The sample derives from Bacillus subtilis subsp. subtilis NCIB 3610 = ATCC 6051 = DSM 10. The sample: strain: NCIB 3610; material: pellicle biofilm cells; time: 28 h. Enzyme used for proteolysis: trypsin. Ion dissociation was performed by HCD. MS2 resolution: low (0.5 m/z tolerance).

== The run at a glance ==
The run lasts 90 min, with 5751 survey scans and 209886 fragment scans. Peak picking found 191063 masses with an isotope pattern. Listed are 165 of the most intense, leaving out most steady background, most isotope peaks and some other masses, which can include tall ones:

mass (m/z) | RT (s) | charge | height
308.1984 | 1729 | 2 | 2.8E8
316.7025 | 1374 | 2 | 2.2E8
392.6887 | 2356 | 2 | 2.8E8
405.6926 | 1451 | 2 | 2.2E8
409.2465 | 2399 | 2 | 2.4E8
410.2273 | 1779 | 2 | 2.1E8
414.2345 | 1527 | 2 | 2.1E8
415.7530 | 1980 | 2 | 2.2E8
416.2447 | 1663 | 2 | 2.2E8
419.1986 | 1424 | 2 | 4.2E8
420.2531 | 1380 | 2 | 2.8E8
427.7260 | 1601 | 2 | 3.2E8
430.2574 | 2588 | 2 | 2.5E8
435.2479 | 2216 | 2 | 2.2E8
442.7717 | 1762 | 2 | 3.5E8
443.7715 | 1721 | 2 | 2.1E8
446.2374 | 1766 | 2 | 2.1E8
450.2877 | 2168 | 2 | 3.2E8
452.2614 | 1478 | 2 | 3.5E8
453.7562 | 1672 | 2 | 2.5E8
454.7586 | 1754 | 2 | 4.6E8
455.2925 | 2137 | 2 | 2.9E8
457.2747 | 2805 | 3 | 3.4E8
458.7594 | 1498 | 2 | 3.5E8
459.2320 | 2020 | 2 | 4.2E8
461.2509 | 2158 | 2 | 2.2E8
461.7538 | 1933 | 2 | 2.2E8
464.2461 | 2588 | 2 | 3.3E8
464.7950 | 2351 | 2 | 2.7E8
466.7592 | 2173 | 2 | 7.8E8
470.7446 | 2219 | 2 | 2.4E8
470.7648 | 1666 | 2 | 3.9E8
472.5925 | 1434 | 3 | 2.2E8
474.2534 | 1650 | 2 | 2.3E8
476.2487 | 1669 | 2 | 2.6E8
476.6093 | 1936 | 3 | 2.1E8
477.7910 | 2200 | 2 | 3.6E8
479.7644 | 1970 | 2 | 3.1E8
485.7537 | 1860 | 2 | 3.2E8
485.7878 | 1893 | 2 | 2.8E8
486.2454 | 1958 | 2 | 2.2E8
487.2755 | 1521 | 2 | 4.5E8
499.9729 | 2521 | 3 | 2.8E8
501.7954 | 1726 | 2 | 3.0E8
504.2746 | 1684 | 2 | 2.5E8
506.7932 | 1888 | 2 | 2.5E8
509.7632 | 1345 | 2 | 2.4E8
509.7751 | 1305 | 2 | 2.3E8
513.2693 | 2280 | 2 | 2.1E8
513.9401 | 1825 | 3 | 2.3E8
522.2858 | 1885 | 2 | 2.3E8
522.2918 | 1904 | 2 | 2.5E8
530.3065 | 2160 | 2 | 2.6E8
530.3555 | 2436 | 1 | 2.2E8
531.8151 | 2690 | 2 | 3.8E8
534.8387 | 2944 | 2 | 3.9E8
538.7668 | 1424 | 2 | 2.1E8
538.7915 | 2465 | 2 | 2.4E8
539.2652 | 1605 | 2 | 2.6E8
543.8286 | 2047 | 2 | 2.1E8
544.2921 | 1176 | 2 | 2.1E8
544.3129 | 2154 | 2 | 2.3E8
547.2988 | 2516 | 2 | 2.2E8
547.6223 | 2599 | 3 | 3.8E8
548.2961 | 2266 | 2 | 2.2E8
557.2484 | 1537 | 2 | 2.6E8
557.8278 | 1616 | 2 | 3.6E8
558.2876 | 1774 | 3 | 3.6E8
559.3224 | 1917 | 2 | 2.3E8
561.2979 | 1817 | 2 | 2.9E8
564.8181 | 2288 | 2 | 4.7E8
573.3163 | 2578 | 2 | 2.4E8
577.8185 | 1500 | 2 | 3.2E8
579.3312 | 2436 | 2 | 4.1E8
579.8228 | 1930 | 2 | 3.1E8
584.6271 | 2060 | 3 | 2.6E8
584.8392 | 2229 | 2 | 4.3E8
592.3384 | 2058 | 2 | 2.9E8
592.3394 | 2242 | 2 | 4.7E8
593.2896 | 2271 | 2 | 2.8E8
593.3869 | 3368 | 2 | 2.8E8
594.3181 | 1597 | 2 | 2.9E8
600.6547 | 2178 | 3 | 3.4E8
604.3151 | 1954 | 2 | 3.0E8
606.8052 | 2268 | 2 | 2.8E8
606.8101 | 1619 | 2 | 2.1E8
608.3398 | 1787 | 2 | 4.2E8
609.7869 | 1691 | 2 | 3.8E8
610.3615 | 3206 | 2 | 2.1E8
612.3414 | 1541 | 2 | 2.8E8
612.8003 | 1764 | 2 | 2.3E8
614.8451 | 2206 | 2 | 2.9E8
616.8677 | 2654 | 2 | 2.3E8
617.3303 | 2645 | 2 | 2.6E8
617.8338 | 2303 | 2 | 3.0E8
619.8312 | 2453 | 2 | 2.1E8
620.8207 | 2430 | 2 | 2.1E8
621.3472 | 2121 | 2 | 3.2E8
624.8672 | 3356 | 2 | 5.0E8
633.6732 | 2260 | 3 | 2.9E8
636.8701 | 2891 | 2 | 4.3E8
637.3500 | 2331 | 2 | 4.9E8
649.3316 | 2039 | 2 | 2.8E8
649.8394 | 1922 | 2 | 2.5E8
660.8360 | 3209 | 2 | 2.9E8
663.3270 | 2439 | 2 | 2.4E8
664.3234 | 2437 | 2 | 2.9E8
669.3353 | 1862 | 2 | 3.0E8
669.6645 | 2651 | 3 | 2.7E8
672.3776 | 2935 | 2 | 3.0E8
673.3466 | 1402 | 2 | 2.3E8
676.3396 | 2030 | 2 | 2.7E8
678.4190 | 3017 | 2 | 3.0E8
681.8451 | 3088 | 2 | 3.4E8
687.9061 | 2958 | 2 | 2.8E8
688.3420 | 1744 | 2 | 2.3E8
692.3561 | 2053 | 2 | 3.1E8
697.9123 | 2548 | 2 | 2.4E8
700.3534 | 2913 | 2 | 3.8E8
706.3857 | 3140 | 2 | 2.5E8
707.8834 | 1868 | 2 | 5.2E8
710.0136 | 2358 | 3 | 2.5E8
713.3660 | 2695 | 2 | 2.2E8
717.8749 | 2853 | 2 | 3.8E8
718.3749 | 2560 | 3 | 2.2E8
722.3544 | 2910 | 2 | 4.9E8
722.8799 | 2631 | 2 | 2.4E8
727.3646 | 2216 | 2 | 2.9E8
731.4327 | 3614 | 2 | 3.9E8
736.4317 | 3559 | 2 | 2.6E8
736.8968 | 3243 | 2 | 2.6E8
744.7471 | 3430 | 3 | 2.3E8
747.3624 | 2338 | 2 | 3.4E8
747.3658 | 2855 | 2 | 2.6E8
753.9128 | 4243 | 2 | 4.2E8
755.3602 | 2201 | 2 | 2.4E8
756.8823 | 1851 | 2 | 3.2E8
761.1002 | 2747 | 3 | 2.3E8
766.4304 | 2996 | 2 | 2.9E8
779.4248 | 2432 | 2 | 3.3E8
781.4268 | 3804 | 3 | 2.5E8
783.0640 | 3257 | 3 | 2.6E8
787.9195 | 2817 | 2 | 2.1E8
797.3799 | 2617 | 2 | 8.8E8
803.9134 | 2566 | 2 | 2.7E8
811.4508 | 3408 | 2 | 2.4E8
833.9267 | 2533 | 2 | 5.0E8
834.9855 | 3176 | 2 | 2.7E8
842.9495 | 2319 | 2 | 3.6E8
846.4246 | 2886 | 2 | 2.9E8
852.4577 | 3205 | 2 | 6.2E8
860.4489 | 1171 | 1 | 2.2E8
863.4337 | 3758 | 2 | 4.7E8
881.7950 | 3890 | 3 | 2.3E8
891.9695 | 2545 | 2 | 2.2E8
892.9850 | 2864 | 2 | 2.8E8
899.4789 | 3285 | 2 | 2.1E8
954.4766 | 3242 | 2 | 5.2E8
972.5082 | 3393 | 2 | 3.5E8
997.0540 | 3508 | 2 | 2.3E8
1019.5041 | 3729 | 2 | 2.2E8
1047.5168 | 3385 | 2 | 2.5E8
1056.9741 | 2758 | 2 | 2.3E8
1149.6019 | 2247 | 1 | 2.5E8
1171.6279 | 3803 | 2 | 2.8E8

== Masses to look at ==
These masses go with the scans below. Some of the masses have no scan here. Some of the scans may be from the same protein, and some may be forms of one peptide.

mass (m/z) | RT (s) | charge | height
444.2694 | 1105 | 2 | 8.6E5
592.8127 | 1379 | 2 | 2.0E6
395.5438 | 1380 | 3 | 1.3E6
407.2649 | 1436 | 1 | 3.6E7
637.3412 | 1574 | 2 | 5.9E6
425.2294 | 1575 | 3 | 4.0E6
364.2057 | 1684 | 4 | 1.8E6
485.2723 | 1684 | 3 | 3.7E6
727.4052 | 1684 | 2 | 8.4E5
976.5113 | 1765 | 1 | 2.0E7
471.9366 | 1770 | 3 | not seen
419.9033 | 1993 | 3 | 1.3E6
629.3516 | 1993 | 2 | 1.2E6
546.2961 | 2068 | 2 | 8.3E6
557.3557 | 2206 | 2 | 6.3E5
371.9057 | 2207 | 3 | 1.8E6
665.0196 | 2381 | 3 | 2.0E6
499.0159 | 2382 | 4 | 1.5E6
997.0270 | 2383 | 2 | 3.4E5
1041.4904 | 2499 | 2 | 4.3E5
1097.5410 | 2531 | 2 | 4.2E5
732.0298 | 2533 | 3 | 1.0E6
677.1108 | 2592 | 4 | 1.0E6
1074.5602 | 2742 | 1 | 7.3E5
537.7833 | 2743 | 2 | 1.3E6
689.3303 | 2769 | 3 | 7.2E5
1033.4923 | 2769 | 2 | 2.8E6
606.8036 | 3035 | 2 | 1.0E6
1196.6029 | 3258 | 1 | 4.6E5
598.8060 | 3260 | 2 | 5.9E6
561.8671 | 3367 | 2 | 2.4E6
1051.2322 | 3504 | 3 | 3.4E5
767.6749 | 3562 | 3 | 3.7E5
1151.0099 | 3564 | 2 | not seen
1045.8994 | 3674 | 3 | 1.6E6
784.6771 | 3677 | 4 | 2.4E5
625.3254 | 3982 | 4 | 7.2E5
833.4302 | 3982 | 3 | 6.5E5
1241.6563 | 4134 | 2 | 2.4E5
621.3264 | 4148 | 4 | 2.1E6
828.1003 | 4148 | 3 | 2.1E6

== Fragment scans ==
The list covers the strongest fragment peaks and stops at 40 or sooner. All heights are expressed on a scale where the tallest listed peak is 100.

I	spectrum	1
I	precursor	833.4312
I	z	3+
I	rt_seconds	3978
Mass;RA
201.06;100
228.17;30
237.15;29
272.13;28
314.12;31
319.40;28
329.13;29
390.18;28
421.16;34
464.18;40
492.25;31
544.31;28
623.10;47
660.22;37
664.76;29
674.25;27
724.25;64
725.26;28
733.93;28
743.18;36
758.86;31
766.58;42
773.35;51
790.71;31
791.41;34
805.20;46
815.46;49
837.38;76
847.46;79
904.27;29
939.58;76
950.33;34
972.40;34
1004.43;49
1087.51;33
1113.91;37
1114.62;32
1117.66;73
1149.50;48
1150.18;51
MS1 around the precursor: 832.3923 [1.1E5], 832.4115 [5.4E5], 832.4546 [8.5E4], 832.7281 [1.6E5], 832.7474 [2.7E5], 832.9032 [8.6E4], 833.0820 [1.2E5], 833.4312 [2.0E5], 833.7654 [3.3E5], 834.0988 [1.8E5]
Hits:
#1 SLAGYEAILHDIQHLLTGNM[Oxidation]SAK (confident, 99%)
Source protein: L-Ala-D/L-Glu epimerase (ykfB, O34508)
Peak annotations: b2 201.06; b3 272.13; b4 329.13; b5 492.25; y10++ 544.31; y6 623.10; y12++ 664.76; b7-H2O 674.25; y7 724.25; y7 M+1 725.26; y20+++ 743.18; y14++ 790.71; b8 805.20; y8 837.38; y15++ 847.46; y16++ 904.27; y17++ 939.58; y9 950.33; y18++ 1004.43; y10 1087.51; y20++ 1113.91; y21++ 1149.50

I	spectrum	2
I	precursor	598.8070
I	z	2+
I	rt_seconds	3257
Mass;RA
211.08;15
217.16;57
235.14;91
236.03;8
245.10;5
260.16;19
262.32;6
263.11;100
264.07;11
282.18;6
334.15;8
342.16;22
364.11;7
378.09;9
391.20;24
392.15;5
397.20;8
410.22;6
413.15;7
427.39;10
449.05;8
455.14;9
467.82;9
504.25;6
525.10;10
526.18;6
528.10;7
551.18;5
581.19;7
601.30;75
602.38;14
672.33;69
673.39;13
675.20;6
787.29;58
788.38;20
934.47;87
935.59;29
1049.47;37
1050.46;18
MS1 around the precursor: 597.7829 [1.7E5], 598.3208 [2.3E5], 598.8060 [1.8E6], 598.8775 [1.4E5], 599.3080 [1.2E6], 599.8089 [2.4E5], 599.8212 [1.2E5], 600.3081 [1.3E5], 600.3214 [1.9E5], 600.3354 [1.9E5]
Hits:
#1 FDFDAPLMLK (confident, 99%)
Source protein: L-Ala-D/L-Glu epimerase (ykfB, O34508)
Peak annotations: a2 235.14; b2-H2O 245.10; y2 260.16; b2 263.11; y3 391.20; b3 410.22; y8++ 467.82; y4 504.25; b4 525.10; y5 601.30; y5 M+1 602.38; y6 672.33; y6 M+1 673.39; b6-H2O 675.20; y7 787.29; y7 M+1 788.38; y8 934.47; y8 M+1 935.59; y9 1049.47; b9 1050.46

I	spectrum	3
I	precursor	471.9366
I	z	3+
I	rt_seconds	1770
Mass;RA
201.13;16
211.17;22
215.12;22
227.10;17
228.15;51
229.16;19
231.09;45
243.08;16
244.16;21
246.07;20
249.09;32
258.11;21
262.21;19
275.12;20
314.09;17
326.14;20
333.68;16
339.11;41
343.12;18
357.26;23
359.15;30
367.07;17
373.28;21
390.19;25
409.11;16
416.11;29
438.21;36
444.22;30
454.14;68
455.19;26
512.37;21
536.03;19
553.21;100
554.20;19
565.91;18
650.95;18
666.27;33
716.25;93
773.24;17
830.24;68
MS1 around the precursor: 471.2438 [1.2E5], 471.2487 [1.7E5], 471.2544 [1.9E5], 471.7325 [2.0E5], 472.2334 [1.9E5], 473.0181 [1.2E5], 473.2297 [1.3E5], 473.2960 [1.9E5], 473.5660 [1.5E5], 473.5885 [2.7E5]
Hits:
#1 LGITAAAHFAASKR (fairly confident, 90%)
Source protein: L-Ala-D/L-Glu epimerase (ykfB, O34508)
Peak annotations: y4++ 231.09; a4 357.26; y3-NH3 373.28; y3 390.19; y7++ 409.11; b5-H2O 438.21; y8++ or y4-NH3 444.22; y11++ 565.91; y13++ 650.95

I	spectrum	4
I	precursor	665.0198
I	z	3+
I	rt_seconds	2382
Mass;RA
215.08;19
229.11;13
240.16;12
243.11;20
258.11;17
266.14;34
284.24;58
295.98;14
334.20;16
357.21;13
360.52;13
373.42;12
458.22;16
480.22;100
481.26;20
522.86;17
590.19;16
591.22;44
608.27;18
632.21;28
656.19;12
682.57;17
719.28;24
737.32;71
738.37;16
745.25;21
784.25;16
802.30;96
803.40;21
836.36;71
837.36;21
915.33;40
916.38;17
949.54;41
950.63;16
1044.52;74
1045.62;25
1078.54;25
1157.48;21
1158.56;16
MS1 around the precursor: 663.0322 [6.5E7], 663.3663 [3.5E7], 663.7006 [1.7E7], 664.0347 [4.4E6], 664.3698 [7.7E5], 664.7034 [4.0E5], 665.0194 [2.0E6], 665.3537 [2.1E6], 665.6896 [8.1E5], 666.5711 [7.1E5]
Hits:
#1 KMEDAGLGIELVEQPVHK (confident, 99%)
Source protein: L-Ala-D/L-Glu epimerase (ykfB, O34508)
Peak annotations: b2-NH3 243.11; y2-H2O 266.14; y2 284.24; b7++ 373.42; b9++ 458.22; y4 480.22; y4 M+1 481.26; b10++ 522.86; y5-H2O 590.19; y5-NH3 591.22; y5 608.27; b6 632.21; y6-H2O 719.28; y6 737.32; y6 M+1 738.37; b7 745.25; b8-H2O 784.25; b8 802.30; b8 M+1 803.40; y7 836.36; y7 M+1 837.36; b9 915.33; b9 M+1 916.38; y8 949.54; y8 M+1 950.63; b10 1044.52; b10 M+1 1045.62; y9 1078.54; b11 1157.48; b11 M+1 1158.56

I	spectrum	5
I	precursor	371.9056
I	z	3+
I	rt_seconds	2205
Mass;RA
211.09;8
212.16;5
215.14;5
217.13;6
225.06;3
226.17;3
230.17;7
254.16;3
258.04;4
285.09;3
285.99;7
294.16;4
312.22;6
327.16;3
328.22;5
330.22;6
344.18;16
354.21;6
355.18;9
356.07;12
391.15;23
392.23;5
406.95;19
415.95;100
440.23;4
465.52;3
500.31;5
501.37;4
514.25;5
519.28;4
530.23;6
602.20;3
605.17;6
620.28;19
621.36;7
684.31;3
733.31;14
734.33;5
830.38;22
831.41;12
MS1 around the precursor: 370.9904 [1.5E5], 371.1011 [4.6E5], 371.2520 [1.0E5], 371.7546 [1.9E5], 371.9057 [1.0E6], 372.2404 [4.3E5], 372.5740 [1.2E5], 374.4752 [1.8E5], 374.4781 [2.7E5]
Hits:
#1 IAVPLTKPFK (confident, 99%)
Source protein: L-Ala-D/L-Glu epimerase (ykfB, O34508)
Peak annotations: y2 294.16; y3 391.15; y3 M+1 392.23; y7-H2O++ 406.95; y7++ 415.95; y4 519.28; y5 620.28; y5 M+1 621.36; y6 733.31; y6 M+1 734.33; y7 830.38; y7 M+1 831.41

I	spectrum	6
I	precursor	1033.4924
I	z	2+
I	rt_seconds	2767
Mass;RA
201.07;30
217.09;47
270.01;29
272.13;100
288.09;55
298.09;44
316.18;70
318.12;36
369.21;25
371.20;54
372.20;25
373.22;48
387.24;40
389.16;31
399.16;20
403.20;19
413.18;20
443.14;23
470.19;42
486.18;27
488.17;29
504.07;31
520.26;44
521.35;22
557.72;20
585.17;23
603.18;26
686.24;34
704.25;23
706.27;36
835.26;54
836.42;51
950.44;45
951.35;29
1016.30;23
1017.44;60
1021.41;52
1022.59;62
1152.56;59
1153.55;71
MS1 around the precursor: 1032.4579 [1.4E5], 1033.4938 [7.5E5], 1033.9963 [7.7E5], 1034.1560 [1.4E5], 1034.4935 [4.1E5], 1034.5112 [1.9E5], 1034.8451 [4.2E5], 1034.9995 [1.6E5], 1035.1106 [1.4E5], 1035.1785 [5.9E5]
Hits:
#1 VTDATDTPIMADESVFTPR (confident, 99%)
Source protein: L-Ala-D/L-Glu epimerase (ykfB, O34508)
Peak annotations: b2 201.07; y2 272.13; a3 288.09; b3-H2O 298.09; b3 316.18; b4-H2O 369.21; y3 373.22; b4 387.24; b5-H2O 470.19; b5 488.17; y4 520.26; b6-H2O 585.17; b6 603.18; b7-H2O 686.24; b7 704.25; y6 706.27; y7 835.26; y8 950.44; y8 M+1 951.35; y9 1021.41; y10 1152.56

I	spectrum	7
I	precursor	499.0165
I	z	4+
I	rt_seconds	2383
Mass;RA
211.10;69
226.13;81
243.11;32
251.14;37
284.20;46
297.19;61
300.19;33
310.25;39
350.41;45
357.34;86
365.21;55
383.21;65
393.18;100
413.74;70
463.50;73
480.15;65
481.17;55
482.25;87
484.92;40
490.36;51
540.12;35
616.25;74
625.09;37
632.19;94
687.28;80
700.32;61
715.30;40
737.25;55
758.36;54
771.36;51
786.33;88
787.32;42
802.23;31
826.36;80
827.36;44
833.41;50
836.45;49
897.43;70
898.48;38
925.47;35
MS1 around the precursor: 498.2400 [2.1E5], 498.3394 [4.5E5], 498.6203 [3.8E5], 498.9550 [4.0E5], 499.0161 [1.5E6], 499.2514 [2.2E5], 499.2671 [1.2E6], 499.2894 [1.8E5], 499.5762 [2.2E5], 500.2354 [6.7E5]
Same neutral mass as scan 4, in a different charge state and at about the same time. The peaks in common include that scan's b6, b8, y2, y4, y6 and y7.
Hits:
#1 KMEDAGLGIELVEQPVHK (confident, 99%)
Source protein: L-Ala-D/L-Glu epimerase (ykfB, O34508)
Peak annotations: y2 284.20; y3 383.21; y4 480.15; y9++ 540.12; y11++ 625.09; b6 632.19; y6 737.25; b8 802.23; y7 836.45

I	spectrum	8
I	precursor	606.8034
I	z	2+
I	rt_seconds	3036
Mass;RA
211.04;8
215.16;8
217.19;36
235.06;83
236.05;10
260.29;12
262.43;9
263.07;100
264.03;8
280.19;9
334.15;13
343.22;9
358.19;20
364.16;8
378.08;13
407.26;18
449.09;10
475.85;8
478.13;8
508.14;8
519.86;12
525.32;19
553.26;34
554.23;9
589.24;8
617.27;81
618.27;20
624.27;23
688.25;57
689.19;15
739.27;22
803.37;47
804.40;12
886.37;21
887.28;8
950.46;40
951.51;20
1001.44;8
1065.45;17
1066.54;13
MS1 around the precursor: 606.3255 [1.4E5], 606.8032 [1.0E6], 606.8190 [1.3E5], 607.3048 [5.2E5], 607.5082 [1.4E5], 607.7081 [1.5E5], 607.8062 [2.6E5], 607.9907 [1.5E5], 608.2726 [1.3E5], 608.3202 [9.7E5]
Compared with scan 2, this peptide measures about 15.99 Da heavier. The peaks in common include scan 2's b2, b4 and y2. Shifted by that mass: that scan's y3 to 407.26, y5 to 617.27, y6 to 688.25, y7 to 803.37, y8 to 950.46.
Hits:
#1 FDFDAPLM[Oxidation]LK (confident, 99%)
Source protein: L-Ala-D/L-Glu epimerase (ykfB, O34508)
Peak annotations: a2 235.06; y2 260.29; b2 263.07; y3 407.26; y8++ 475.85; b4-NH3 508.14; b4 525.32; y5 617.27; y5 M+1 618.27; y6 688.25; y6 M+1 689.19; y7 803.37; y7 M+1 804.40; y8 950.46; y8 M+1 951.51; y9 1065.45

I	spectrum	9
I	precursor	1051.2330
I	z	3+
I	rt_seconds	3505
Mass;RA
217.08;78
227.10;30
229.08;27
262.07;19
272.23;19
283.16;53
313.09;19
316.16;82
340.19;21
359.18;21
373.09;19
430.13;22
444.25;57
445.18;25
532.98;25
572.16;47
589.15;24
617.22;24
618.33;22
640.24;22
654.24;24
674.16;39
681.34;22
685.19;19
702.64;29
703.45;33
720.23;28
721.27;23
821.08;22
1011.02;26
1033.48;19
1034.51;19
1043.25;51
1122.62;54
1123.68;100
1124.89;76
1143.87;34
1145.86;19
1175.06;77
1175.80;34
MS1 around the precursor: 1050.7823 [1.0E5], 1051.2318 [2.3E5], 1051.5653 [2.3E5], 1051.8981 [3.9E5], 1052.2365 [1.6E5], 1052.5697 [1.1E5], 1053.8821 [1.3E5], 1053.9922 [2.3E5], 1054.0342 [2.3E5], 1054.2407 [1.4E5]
Hits:
#1 TDVFNGGITYSGSTISM[Oxidation]PGKPGLGIIGAALLK (fairly confident, 90%)
Source protein: L-Ala-D/L-Glu epimerase (ykfB, O34508)
Peak annotations: b2 217.08; b3 316.16; y3 373.09; y4 444.25; y6 572.16; b6-NH3 617.22; y7 685.19; y25+++ 821.08; y22-H2O++ 1033.48; y12 1122.62; y24++ 1175.06

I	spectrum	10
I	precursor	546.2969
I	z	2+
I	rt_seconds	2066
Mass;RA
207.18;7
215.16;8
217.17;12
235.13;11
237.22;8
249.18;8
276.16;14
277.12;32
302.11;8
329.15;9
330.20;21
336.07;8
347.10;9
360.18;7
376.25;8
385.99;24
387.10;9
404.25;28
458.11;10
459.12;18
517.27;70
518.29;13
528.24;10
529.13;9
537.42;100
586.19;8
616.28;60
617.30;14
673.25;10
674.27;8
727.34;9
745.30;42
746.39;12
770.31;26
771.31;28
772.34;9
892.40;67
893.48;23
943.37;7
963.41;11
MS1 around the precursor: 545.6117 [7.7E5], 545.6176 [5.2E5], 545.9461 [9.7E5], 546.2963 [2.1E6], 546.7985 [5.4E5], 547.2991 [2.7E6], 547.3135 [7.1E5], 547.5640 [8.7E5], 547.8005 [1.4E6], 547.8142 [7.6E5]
Hits:
#1 QAFEVLQTR (confident, 99%)
Source protein: L-Ala-D/L-Glu epimerase (ykfB, O34508)
Peak annotations: y2 276.16; b3-H2O 329.15; b3-NH3 330.20; b3 347.10; y3 404.25; b4-H2O 458.11; b4-NH3 459.12; y4 517.27; y4 M+1 518.29; precursor-H2O++ 537.42; y5 616.28; y5 M+1 617.30; y6-H2O 727.34; y6 745.30; y6 M+1 746.39; y7 892.40; y7 M+1 893.48; y8 963.41

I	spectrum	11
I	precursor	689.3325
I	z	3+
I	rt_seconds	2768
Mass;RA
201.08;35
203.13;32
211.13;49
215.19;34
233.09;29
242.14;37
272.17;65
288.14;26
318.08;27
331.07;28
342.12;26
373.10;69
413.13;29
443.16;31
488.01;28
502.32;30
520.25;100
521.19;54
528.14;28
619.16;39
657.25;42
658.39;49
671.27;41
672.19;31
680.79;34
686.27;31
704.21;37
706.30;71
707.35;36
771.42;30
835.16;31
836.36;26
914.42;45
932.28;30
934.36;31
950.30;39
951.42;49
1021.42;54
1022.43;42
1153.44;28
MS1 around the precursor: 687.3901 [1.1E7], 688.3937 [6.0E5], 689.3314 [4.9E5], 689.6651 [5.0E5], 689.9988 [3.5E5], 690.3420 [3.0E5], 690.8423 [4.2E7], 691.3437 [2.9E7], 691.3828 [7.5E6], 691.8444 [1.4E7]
Same neutral mass as scan 6, at another charge and at about the same time. Recurring here: that scan's b5, b7, y2, y3, y4, y6, y8 and y9.
Hits:
#1 VTDATDTPIMADESVFTPR (confident, 99%)
Source protein: L-Ala-D/L-Glu epimerase (ykfB, O34508)
Peak annotations: b2 201.08; y2 272.17; a3 288.14; y3 373.10; b5 488.01; y9-H2O++ or y4-H2O 502.32; y4 520.25; y5 619.16; b13++ 680.79; b7 704.21; y6 706.30; y6 M+1 707.35; b9 914.42; y8-H2O 932.28; y8 950.30; y9 1021.42; y9 M+1 1022.43

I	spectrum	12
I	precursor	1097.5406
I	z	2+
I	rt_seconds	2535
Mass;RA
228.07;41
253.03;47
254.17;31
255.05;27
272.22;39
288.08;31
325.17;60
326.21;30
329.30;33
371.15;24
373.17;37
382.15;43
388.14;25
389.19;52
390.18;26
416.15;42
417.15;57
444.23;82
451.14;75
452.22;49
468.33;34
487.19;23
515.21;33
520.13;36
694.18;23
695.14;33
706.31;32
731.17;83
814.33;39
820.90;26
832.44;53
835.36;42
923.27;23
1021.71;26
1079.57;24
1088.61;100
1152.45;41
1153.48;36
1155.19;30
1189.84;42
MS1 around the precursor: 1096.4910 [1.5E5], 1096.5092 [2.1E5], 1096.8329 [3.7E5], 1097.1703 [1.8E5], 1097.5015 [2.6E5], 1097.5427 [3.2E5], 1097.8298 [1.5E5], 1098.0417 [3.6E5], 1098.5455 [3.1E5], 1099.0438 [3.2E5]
Against scan 11, this peptide measures about 128.09 Da heavier. The peaks in common include that scan's y2, y3, y4, y6 and y9. Shifted by that mass: scan 11's b2 to 329.30 (b3 here), b7 to 832.44 (b8 here).
Hits:
#1 KVTDATDTPIMADESVFTPR (confident, 99%)
Source protein: L-Ala-D/L-Glu epimerase (ykfB, O34508)
Peak annotations: b2 228.07; y2 272.22; b3 329.30; y3 373.17; b4 444.23; a5 487.19; b5 515.21; y4 520.13; y6 706.31; b7 731.17; b8-H2O 814.33; b8 832.44; y7 835.36; y9 1021.71; precursor-H2O++ 1088.61; y10 1152.45; y10 M+1 1153.48

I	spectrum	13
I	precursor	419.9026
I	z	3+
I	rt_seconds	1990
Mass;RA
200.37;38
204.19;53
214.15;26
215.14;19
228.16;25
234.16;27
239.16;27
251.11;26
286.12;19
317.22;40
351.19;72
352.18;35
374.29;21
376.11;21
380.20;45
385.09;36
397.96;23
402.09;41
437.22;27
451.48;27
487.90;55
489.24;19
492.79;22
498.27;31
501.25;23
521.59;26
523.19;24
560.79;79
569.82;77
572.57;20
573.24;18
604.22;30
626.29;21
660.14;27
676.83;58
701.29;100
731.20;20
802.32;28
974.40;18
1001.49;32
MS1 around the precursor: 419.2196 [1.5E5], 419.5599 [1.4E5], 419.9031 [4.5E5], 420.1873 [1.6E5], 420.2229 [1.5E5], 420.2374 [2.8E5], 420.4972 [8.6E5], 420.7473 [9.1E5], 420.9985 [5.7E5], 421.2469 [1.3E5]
Compared with scan 3, the neutral mass is about 156.10 Da lighter. Moved by the same mass, divided by the ion's charge: that scan's y3 to 234.16 (y2 here), y11++ to 487.90 (y10++ here), y13++ to 572.57 (y12++ here).
Hits:
#1 LGITAAAHFAASK (confident, 99%)
Source protein: L-Ala-D/L-Glu epimerase (ykfB, O34508)
Peak annotations: y2 234.16; y4 376.11; b4 385.09; y8++ 402.09; y9++ 437.22; y10++ 487.90; y5 523.19; y12++ 572.57; y6 660.14; y7 731.20; y8 802.32; y10 974.40

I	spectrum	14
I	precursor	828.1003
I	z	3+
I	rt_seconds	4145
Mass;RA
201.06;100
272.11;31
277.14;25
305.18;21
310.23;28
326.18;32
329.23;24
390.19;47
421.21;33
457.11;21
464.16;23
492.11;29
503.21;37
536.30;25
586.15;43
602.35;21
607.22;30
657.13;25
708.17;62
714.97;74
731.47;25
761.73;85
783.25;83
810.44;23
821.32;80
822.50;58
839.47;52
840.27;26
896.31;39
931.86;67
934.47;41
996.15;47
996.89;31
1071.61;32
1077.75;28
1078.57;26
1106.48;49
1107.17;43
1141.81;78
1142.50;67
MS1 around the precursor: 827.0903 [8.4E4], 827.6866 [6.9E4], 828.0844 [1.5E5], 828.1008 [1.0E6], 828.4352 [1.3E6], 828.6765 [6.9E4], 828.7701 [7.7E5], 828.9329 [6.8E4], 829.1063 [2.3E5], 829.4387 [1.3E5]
Compared with scan 1, the neutral mass is about 15.99 Da lighter. Recurring here: scan 1's b2, b3, b4 and b5. Shifted by that mass: that scan's y6 to 607.22, y7 to 708.17, y8 to 821.32, y9 to 934.47, y10 to 1071.61.
Hits:
#1 SLAGYEAILHDIQHLLTGNMSAK (confident, 99%)
Source protein: L-Ala-D/L-Glu epimerase (ykfB, O34508)
Peak annotations: b2 201.06; b3 272.11; y3 305.18; b4 329.23; a5 464.16; b5 492.11; y10++ 536.30; b11++ 586.15; y6 607.22; y12++ 657.13; y7 708.17; y21+++ 761.73; y14++ 783.25; y8 821.32; y15++ 839.47; y16++ 896.31; y17++ 931.86; y9 934.47; y18++ 996.15; y10 1071.61; y19++ 1077.75; y20++ 1106.48; y21++ 1141.81

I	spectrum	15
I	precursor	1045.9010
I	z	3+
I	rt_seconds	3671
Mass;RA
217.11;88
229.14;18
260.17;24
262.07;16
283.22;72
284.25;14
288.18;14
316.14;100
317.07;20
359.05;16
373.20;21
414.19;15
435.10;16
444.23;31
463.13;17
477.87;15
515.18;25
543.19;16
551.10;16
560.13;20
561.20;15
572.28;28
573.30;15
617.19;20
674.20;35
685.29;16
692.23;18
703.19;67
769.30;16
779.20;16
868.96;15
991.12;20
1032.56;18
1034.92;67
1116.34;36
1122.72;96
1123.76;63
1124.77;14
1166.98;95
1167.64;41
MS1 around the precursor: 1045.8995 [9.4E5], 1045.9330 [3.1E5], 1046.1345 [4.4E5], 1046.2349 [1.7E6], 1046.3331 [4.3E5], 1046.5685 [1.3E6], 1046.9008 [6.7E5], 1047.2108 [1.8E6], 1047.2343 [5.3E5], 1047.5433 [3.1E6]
Against scan 9, this peptide measures about 16.00 Da lighter. Recurring here: that scan's b2, b3, y3, y4, y6, y7 and y12. Moved by the same mass, divided by the ion's charge: that scan's y24++ to 1166.98.
Hits:
#1 TDVFNGGITYSGSTISMPGKPGLGIIGAALLK (confident, 99%)
Source protein: L-Ala-D/L-Glu epimerase (ykfB, O34508)
Peak annotations: b2 217.11; y2 260.17; a3 288.18; b3 316.14; y3 373.20; y4 444.23; b4 463.13; y5 515.18; b5-NH3 560.13; y6 572.28; b6-NH3 617.19; b7-NH3 674.20; y7 685.29; y15++ 703.19; y18++ 868.96; y21++ 991.12; y22++ 1034.92; y23++ 1116.34; y12 1122.72; y12 M+1 1123.76; y24++ 1166.98

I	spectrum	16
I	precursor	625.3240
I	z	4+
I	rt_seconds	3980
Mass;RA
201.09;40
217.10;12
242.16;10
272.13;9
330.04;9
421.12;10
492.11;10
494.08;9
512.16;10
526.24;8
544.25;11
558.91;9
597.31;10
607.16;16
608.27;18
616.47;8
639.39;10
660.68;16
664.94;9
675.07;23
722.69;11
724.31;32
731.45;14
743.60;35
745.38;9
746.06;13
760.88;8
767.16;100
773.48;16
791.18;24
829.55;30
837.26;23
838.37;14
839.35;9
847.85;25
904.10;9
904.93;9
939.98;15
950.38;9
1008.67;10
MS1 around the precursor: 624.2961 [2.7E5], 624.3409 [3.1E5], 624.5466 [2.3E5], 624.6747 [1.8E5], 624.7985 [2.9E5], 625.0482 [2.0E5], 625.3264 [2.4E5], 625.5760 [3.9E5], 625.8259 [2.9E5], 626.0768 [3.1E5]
The same neutral mass as scan 1, at another charge and at about the same time. Shared peaks include that scan's y8, y9, y10++, y12++, y14++, y15++, y16++ and y17++.
Hits:
#1 SLAGYEAILHDIQHLLTGNM[Oxidation]SAK (confident, 99%)
Source protein: L-Ala-D/L-Glu epimerase (ykfB, O34508)
Peak annotations: b2 201.09; b3 272.13; b5 492.11; y10++ 544.25; y11++ 608.27; y12++ 664.94; y13++ 722.69; y7 724.31; y21+++ 767.16; y14++ 791.18; y8 837.26; y8 M+1 838.37; y15++ 847.85; y16++ 904.10; y17++ 939.98; y9 950.38

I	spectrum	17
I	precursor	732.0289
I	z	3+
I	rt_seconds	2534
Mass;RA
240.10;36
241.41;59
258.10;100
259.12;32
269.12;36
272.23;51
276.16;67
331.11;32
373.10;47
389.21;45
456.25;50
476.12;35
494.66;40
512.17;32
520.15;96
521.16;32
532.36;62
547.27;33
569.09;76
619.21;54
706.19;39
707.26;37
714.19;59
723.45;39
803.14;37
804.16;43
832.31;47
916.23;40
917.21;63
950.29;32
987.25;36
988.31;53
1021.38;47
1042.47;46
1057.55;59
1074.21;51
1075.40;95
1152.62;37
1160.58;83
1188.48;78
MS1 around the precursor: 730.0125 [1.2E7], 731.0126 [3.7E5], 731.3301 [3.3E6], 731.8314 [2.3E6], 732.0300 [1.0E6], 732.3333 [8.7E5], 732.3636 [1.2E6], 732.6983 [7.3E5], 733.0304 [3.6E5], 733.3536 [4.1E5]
The same neutral mass as scan 12, in a different charge state and at about the same time. Shared peaks include scan 12's b8, y3, y4, y6 and y9.
Hits:
#1 KVTDATDTPIMADESVFTPR (confident, 99%)
Source protein: L-Ala-D/L-Glu epimerase (ykfB, O34508)
Peak annotations: b5++ 258.10; y3 373.10; y4 520.15; y4 M+1 521.16; y5 619.21; y6 706.19; b8 832.31; y8 950.29; y9 1021.38; b10 1042.47

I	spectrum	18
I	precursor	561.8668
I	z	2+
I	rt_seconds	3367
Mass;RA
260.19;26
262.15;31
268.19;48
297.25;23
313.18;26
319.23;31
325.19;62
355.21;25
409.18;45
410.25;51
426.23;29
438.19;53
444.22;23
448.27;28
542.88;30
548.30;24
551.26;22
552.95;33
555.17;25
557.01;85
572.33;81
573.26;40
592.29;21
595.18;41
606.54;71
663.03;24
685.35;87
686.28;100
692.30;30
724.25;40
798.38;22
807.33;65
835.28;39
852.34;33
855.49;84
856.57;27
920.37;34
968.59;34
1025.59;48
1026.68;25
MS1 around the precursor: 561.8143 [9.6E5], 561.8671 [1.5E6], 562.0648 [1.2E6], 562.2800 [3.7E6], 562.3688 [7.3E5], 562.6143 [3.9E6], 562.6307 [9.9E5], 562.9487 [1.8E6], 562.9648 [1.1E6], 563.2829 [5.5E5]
Compared with scan 15, the neutral mass is about 2012.96 Da lighter. Recurring here: that scan's y2, y4, y6 and y7.
Hits:
#1 PGLGIIGAALLK (confident, 99%)
Source protein: L-Ala-D/L-Glu epimerase (ykfB, O34508)
Peak annotations: y2 260.19; b3 268.19; a4 297.25; b4 325.19; y3-H2O 355.21; a5 410.25; y4-H2O 426.23; b5 438.19; y4 444.22; b6 551.26; precursor-H2O++ 552.95; y6 572.33; y6 M+1 573.26; y7 685.35; y8 798.38; y9 855.49; y9 M+1 856.57; y10 968.59; y11 1025.59; y11 M+1 1026.68

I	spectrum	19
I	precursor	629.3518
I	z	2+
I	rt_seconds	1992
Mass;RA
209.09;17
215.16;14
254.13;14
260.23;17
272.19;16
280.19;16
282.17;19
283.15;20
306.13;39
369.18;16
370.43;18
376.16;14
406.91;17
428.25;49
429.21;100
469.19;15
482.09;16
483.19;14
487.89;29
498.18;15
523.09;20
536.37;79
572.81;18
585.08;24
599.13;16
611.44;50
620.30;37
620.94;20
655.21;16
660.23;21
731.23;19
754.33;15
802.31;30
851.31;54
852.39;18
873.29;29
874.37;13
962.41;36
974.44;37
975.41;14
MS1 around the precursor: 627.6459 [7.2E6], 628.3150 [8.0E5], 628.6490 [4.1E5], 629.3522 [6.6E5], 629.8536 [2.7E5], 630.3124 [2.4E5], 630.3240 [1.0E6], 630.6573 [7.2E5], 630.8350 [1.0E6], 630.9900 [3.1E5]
Same neutral mass as scan 13, in a different charge state and at about the same time. The peaks in common include scan 13's y4, y5, y6, y7, y8, y10, y10++ and y12++.
Hits:
#1 LGITAAAHFAASK (confident, 99%)
Source protein: L-Ala-D/L-Glu epimerase (ykfB, O34508)
Peak annotations: y4 376.16; y9-H2O++ or a5 428.25; y10++ 487.89; y5 523.09; y12++ 572.81; precursor-H2O++ 620.30; y6 660.23; y7 731.23; y8 802.31; y9 873.29; y9 M+1 874.37; y10 974.44; y10 M+1 975.41

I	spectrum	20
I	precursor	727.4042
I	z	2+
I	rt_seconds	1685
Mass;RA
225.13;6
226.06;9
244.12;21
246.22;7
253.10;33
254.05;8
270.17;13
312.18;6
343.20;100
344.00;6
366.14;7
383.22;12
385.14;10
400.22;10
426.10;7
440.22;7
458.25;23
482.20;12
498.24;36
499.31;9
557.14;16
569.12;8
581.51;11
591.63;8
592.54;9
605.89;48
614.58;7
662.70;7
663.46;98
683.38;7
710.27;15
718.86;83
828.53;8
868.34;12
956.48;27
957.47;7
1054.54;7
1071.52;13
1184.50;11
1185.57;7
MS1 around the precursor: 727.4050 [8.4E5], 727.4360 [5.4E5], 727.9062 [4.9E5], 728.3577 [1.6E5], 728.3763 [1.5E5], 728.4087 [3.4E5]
Hits:
#1 LRLDANQGWRPK (confident, 99%)
Source protein: L-Ala-D/L-Glu epimerase (ykfB, O34508)
Peak annotations: y2-H2O 226.06; y2 244.12; b2-NH3 253.10; b2 270.17; b3-NH3 366.14; b3 383.22; y3 400.22; b4 498.24; b4 M+1 499.31; b10++ 605.89; b6 683.38; b8 or y7-NH3 868.34; y8 956.48; y8 M+1 957.47; b9 1054.54; y9 1071.52; y10 1184.50; y10 M+1 1185.57

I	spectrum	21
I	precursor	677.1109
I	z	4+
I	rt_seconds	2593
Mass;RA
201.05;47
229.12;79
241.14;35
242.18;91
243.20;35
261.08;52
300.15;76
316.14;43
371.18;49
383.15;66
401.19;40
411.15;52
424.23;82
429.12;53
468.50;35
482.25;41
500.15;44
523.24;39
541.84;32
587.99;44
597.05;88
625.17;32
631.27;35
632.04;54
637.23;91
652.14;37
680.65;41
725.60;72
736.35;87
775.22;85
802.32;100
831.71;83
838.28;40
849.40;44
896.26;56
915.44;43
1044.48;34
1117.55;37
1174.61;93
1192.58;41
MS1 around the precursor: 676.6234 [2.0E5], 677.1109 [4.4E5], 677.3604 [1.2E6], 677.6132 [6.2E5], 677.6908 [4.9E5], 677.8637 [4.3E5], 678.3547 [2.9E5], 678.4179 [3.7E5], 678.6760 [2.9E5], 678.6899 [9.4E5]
Relative to scan 4, this peptide measures about 712.38 Da heavier. Recurring here: that scan's b6, b8, b9 and b10. Shifted by that mass: scan 4's y4 to 1192.58 (y11 here).
Hits:
#1 KMEDAGLGIELVEQPVHKDDLAGLK (fairly confident, 90%)
Source protein: L-Ala-D/L-Glu epimerase (ykfB, O34508)
Peak annotations: y2-H2O or b2-H2O 242.18; b6 632.04; y13++ 725.60; y14++ 775.22; b8 802.32; y15++ 831.71; y16++ 896.26; b9 915.44; b10 1044.48; y11 1192.58

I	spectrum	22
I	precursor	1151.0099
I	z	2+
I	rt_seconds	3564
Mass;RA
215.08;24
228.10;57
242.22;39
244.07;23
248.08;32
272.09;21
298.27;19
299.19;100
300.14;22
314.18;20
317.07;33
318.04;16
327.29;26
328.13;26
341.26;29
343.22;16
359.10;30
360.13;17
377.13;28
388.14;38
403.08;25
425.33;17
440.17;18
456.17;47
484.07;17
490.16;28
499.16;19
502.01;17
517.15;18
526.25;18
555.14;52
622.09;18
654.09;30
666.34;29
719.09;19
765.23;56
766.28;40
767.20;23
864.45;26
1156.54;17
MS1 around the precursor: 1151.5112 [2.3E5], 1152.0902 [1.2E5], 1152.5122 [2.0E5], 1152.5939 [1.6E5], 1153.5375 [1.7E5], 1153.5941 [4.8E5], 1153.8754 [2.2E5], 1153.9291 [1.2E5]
Hits:
#1 INAMAEAC[Carbamidomethyl]GVEC[Carbamidomethyl]MVGSMIETK (fairly confident, 90%)
Source protein: L-Ala-D/L-Glu epimerase (ykfB, O34508)
Peak annotations: b2 228.10; y2 248.08; b3 299.19; y3-H2O 359.10; y3 377.13; b5-NH3 484.07; y4 490.16; y7 765.23; y8 864.45

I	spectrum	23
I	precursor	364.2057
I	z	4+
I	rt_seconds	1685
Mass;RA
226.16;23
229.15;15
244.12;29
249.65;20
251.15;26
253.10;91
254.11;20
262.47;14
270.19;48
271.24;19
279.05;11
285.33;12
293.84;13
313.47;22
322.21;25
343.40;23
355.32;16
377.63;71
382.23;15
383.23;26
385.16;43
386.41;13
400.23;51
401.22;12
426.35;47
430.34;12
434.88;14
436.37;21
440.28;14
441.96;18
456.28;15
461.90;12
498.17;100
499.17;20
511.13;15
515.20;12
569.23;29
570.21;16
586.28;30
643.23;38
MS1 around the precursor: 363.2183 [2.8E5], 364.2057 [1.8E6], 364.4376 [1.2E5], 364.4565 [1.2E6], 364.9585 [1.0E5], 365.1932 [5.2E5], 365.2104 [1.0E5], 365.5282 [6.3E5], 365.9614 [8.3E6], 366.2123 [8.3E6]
Same neutral mass as scan 20, in a different charge state and at about the same time. The peaks in common include scan 20's b2, b3, b4, y2 and y3.
Hits:
#1 LRLDANQGWRPK (confident, 99%)
Source protein: L-Ala-D/L-Glu epimerase (ykfB, O34508)
Peak annotations: y2 244.12; b4++ 249.65; b2-NH3 253.10; b2 270.19; b5++ 285.33; y3-H2O 382.23; b3 383.23; y6++ 386.41; y3 400.23; y3 M+1 401.22; b8++ 434.88; b4 498.17; b4 M+1 499.17; b5 or y4-NH3 569.23; y4 586.28; y5 643.23

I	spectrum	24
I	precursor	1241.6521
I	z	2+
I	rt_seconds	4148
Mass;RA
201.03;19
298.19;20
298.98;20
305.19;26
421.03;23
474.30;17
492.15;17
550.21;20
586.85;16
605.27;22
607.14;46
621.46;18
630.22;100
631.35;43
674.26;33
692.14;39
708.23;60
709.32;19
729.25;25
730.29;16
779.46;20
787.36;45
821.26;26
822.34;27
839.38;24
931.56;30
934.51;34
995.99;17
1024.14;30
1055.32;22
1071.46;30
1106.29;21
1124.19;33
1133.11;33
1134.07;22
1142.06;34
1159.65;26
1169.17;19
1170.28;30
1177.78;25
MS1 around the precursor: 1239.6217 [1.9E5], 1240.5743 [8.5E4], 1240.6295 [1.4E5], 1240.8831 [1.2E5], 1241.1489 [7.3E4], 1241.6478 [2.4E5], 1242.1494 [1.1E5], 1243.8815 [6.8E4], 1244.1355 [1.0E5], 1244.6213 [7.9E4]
The same neutral mass as scan 14, at another charge and at about the same time. The peaks in common include scan 14's y8, y9, y10, y15++, y17++, y18++, y20++ and y21++.
Hits:
#1 SLAGYEAILHDIQHLLTGNMSAK (fairly confident, 90%)
Source protein: L-Ala-D/L-Glu epimerase (ykfB, O34508)
Peak annotations: b2 201.03; y3 305.19; b5-H2O 474.30; b5 492.15; y5 550.21; y6 607.14; b7-H2O 674.26; b7 692.14; y7 708.23; y7 M+1 709.32; b8-H2O 787.36; y8 821.26; y15++ 839.38; y17++ 931.56; y9 934.51; y18++ 995.99; b19++ 1024.14; b10 1055.32; y10 1071.46; y20++ 1106.29; b21++ 1133.11; y21++ 1142.06; b11 1170.28

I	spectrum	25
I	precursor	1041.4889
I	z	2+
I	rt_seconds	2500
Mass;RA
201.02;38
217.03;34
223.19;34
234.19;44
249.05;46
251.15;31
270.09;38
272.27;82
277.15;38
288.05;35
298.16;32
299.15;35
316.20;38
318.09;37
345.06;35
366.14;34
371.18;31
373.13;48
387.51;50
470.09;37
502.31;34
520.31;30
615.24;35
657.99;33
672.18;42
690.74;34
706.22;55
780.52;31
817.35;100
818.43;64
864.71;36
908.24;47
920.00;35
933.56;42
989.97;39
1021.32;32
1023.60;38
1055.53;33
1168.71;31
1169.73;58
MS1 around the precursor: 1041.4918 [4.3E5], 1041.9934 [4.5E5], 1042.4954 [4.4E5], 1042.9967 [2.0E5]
Relative to scan 11, the neutral mass is about 15.99 Da heavier. Recurring here: that scan's b2, y2, y3, y4, y6 and y9.
Hits:
#1 VTDATDTPIM[Oxidation]ADESVFTPR (confident, 99%)
Source protein: L-Ala-D/L-Glu epimerase (ykfB, O34508)
Peak annotations: b2 201.02; y2 272.27; a3 288.05; b3-H2O 298.16; b3 316.20; y3 373.13; y4 520.31; y6 706.22; y9 1021.32; y10 1168.71

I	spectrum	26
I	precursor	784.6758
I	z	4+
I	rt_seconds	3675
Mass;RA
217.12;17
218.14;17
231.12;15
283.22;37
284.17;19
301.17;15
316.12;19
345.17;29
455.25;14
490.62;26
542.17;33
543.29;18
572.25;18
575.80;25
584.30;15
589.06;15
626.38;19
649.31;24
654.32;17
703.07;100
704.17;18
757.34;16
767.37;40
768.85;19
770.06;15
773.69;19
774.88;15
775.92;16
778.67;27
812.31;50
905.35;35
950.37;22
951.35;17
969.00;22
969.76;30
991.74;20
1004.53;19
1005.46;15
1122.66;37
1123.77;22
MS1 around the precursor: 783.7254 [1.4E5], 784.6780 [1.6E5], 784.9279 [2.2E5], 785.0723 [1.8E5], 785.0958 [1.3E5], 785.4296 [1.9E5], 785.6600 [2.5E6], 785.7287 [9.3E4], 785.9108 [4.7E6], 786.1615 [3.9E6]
Same neutral mass as scan 15, in a different charge state and at about the same time. Recurring here: scan 15's b2, b3, y6, y12 and y15++.
Hits:
#1 TDVFNGGITYSGSTISMPGKPGLGIIGAALLK (fairly confident, 90%)
Source protein: L-Ala-D/L-Glu epimerase (ykfB, O34508)
Peak annotations: b2 217.12; b3 316.12; y6 572.25; y15++ 703.07; b15++ 757.34; y16++ 768.85; y17++ 812.31; b9 905.35; y12 1122.66; y12 M+1 1123.77

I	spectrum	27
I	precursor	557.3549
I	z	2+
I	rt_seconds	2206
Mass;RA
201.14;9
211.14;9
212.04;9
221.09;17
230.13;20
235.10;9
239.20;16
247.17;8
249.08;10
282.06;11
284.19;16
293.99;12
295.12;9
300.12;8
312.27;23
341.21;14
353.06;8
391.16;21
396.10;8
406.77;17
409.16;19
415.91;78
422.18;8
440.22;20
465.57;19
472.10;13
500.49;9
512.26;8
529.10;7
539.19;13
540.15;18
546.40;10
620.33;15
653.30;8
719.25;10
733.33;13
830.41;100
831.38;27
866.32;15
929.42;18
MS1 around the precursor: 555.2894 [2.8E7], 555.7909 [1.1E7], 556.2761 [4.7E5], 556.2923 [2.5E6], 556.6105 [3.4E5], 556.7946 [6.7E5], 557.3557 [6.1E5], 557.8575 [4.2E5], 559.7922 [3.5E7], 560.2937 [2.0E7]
Same neutral mass as scan 5, in a different charge state and at about the same time. Shared peaks include that scan's y2, y3, y5, y6, y7 and y7++.
Hits:
#1 IAVPLTKPFK (confident, 99%)
Source protein: L-Ala-D/L-Glu epimerase (ykfB, O34508)
Peak annotations: b3 284.19; y2 293.99; y3 391.16; y7++ 415.91; y5 620.33; y6 733.33; y7 830.41; y7 M+1 831.38; y8 929.42

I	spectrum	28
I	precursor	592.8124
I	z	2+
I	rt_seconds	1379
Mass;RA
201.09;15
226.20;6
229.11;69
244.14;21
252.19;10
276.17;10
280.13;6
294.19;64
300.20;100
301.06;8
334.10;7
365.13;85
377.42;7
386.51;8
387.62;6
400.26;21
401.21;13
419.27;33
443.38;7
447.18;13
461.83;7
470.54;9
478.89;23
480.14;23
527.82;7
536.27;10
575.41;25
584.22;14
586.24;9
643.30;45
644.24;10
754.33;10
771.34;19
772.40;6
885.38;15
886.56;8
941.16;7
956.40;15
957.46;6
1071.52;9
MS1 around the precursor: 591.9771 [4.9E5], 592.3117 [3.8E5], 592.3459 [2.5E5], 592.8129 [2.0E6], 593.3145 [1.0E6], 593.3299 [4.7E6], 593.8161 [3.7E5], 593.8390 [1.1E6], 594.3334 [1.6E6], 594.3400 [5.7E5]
Against scan 23, the neutral mass is about 269.18 Da lighter. Recurring here: that scan's y2, y3, y4 and y5. Moved by the same mass: scan 23's b4 to 229.11 (b2 here).
Hits:
#1 LDANQGWRPK (confident, 99%)
Source protein: L-Ala-D/L-Glu epimerase (ykfB, O34508)
Peak annotations: a2 201.09; y2-H2O 226.20; b2 229.11; y2 244.14; b3 300.20; y3 400.26; y7++ 443.38; y8++ 478.89; y9++ 536.27; y4 586.24; y5 643.30; y5 M+1 644.24; y6-NH3 754.33; y6 771.34; y6 M+1 772.40; y7 885.38; y7 M+1 886.56; y8 956.40; y8 M+1 957.46; y9 1071.52

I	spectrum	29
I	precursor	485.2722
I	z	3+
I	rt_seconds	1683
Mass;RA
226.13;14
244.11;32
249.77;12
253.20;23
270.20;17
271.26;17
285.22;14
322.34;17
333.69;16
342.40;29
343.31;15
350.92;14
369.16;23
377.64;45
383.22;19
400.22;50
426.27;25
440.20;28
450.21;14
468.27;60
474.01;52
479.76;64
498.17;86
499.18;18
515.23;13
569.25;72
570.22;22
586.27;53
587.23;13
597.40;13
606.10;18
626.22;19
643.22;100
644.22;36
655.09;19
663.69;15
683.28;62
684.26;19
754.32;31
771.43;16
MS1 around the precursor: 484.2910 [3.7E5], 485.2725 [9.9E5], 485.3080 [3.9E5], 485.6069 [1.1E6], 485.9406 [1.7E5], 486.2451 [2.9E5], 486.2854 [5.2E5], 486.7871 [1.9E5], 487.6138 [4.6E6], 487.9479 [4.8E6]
The same neutral mass as scan 20, in a different charge state and at about the same time. The peaks in common include that scan's b2, b3, b4, b6, b10++, y2 and y3.
Hits:
#1 LRLDANQGWRPK (confident, 99%)
Source protein: L-Ala-D/L-Glu epimerase (ykfB, O34508)
Peak annotations: y2-H2O 226.13; y2 244.11; b4++ 249.77; b2 270.20; b5++ 285.22; y5++ 322.34; b6++ 342.40; b3 383.22; y3 400.22; b4 498.17; b4 M+1 499.18; b5 569.25; b5 M+1 570.22; y4 586.27; y4 M+1 587.23; b10++ 606.10; y5-NH3 626.22; y5 643.22; y5 M+1 644.22; b6 683.28; b6 M+1 684.26; y6 771.43

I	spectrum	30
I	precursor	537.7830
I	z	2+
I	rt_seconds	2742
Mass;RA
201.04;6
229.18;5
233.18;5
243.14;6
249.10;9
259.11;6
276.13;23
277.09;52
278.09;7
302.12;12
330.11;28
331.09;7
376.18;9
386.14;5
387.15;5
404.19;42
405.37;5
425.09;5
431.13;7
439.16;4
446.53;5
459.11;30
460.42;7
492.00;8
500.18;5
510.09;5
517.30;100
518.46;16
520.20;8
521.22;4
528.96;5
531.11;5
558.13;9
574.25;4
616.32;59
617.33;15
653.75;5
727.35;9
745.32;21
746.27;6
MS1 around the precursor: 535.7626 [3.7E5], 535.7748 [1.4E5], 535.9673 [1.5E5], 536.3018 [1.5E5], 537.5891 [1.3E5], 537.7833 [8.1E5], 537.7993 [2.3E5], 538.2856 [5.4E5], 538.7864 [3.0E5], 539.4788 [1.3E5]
Against scan 10, this peptide measures about 17.03 Da lighter. The peaks in common include scan 10's y2, y3, y4, y5 and y6. Moved by the same mass: that scan's b3 to 330.11.
Hits:
#1 [Gln->pyro-Glu]-QAFEVLQTR (confident, 99%)
Source protein: L-Ala-D/L-Glu epimerase (ykfB, O34508)
Peak annotations: y2 276.13; a3 302.12; b3 330.11; y3-H2O 386.14; y3-NH3 387.15; y3 404.19; y3 M+1 405.37; a4 431.13; b4 459.11; y4-NH3 500.18; y4 517.30; y4 M+1 518.46; b5 558.13; y5 616.32; y5 M+1 617.33; y6-H2O 727.35; y6 745.32; y6 M+1 746.27

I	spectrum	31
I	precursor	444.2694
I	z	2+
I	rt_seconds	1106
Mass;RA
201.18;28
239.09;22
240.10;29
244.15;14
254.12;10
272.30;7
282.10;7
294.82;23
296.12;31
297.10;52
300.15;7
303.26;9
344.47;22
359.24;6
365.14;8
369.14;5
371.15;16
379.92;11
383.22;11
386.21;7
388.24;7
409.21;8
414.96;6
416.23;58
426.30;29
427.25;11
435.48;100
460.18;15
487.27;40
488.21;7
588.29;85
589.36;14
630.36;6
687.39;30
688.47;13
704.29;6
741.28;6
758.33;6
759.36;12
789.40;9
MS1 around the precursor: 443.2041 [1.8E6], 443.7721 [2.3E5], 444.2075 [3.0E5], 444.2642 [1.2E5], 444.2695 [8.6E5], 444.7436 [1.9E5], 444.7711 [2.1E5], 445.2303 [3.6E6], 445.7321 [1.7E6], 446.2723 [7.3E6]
Hits:
#1 EAVTAIRK (confident, 99%)
Source protein: L-Ala-D/L-Glu epimerase (ykfB, O34508)
Peak annotations: b2 201.18; y4++ 244.15; b3-H2O 282.10; y5++ 294.82; b3 300.15; y2 303.26; y6++ 344.47; y7++ 379.92; b4-H2O 383.22; y3 416.23; precursor-H2O++ 435.48; y4 487.27; y4 M+1 488.21; y5 588.29; y5 M+1 589.36; y6 687.39; y6 M+1 688.47; b7 741.28; y7 758.33

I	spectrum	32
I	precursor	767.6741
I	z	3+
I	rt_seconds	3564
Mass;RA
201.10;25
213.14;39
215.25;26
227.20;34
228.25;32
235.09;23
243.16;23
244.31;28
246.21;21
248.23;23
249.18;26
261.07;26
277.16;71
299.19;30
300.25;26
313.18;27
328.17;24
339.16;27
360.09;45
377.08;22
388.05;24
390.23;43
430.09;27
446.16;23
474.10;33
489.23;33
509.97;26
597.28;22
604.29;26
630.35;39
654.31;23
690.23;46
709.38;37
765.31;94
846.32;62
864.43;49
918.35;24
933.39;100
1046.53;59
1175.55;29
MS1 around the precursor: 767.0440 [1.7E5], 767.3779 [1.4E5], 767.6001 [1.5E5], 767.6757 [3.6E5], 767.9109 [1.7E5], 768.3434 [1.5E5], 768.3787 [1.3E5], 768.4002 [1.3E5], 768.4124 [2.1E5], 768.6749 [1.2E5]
The same neutral mass as scan 22, at another charge and at about the same time. Recurring here: scan 22's b3, y2, y3, y7 and y8.
Hits:
#1 INAMAEAC[Carbamidomethyl]GVEC[Carbamidomethyl]MVGSMIETK (fairly confident, 90%)
Source protein: L-Ala-D/L-Glu epimerase (ykfB, O34508)
Peak annotations: y2 248.23; b3 299.19; y3 377.08; b4 430.09; y5-NH3 604.29; b6 630.35; y7 765.31; y8 864.43; b9 918.35

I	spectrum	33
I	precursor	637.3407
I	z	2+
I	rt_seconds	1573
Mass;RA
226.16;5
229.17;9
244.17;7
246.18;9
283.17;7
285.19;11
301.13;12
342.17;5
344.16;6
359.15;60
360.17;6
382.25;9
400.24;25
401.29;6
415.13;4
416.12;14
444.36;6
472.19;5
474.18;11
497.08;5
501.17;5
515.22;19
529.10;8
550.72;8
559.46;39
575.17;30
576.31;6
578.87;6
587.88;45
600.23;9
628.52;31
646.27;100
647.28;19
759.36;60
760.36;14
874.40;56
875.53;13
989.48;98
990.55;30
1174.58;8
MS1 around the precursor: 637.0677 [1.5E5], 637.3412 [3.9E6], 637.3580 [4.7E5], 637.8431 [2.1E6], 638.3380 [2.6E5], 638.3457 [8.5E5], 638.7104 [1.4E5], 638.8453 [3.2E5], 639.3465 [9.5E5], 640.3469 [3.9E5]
Hits:
#1 VGKDDIATDIAR (confident, 99%)
Source protein: L-Ala-D/L-Glu epimerase (ykfB, O34508)
Peak annotations: y2-NH3 229.17; y2 246.18; b3 285.19; y3-NH3 342.17; y3 359.15; y3 M+1 360.17; b4-H2O 382.25; b4 400.24; b4 M+1 401.29; y4 474.18; b5-H2O 497.08; b5 515.22; y10++ 559.46; y5 575.17; y5 M+1 576.31; y11-H2O++ 578.87; y11++ 587.88; a6 600.23; precursor-H2O++ 628.52; y6 646.27; y6 M+1 647.28; y7 759.36; y7 M+1 760.36; y8 874.40; y8 M+1 875.53; y9 989.48; y9 M+1 990.55; y11 1174.58

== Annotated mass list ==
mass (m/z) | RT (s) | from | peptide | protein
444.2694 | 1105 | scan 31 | EAVTAIRK | ykfB
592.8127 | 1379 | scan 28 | LDANQGWRPK | ykfB
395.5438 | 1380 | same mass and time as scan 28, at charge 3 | LDANQGWRPK | ykfB
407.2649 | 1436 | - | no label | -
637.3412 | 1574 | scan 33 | VGKDDIATDIAR | ykfB
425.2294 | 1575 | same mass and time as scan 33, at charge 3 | VGKDDIATDIAR | ykfB
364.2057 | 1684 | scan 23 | LRLDANQGWRPK | ykfB
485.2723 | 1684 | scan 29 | LRLDANQGWRPK | ykfB
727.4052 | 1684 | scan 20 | LRLDANQGWRPK | ykfB
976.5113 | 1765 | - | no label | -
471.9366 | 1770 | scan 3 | LGITAAAHFAASKR | ykfB
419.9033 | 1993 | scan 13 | LGITAAAHFAASK | ykfB
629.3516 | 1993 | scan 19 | LGITAAAHFAASK | ykfB
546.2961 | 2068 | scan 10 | QAFEVLQTR | ykfB
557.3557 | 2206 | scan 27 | IAVPLTKPFK | ykfB
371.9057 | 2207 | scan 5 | IAVPLTKPFK | ykfB
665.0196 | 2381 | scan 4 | KMEDAGLGIELVEQPVHK | ykfB
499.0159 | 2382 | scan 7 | KMEDAGLGIELVEQPVHK | ykfB
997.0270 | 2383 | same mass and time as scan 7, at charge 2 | KMEDAGLGIELVEQPVHK | ykfB
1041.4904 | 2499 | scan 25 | VTDATDTPIM[Oxidation]ADESVFTPR | ykfB
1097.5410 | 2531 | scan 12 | KVTDATDTPIMADESVFTPR | ykfB
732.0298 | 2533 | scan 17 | KVTDATDTPIMADESVFTPR | ykfB
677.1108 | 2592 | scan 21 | KMEDAGLGIELVEQPVHKDDLAGLK | ykfB
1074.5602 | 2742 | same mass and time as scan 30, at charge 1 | [Gln->pyro-Glu]-QAFEVLQTR | ykfB
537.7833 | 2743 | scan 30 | [Gln->pyro-Glu]-QAFEVLQTR | ykfB
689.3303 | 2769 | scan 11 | VTDATDTPIMADESVFTPR | ykfB
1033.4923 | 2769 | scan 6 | VTDATDTPIMADESVFTPR | ykfB
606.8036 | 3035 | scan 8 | FDFDAPLM[Oxidation]LK | ykfB
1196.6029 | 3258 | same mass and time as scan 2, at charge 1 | FDFDAPLMLK | ykfB
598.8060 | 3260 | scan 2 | FDFDAPLMLK | ykfB
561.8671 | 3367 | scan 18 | PGLGIIGAALLK | ykfB
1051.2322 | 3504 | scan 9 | TDVFNGGITYSGSTISM[Oxidation]PGKPGLGIIGAALLK | ykfB
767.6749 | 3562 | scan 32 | INAMAEAC[Carbamidomethyl]GVEC[Carbamidomethyl]MVGSMIETK | ykfB
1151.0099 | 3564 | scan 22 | INAMAEAC[Carbamidomethyl]GVEC[Carbamidomethyl]MVGSMIETK | ykfB
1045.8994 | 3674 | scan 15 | TDVFNGGITYSGSTISMPGKPGLGIIGAALLK | ykfB
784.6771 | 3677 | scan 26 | TDVFNGGITYSGSTISMPGKPGLGIIGAALLK | ykfB
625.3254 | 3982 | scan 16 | SLAGYEAILHDIQHLLTGNM[Oxidation]SAK | ykfB
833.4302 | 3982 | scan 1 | SLAGYEAILHDIQHLLTGNM[Oxidation]SAK | ykfB
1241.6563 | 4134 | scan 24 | SLAGYEAILHDIQHLLTGNMSAK | ykfB
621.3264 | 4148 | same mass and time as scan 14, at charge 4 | SLAGYEAILHDIQHLLTGNMSAK | ykfB
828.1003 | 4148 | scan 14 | SLAGYEAILHDIQHLLTGNMSAK | ykfB

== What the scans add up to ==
- Scans 1, 2, 3, 4, 5, 6, 7, 8, 9, 10, 11, 12, 13, 14, 15, 16, 17, 18, 19, 20, 21, 22, 23, 24, 25, 26, 27, 28, 29, 30, 31, 32 and 33: 17 peptides of L-Ala-D/L-Glu epimerase (ykfB, O34508). These scans cover residues 11-20, 78-100, 163-174, 188-260, 281-315 and 320-361 of its 366 residues.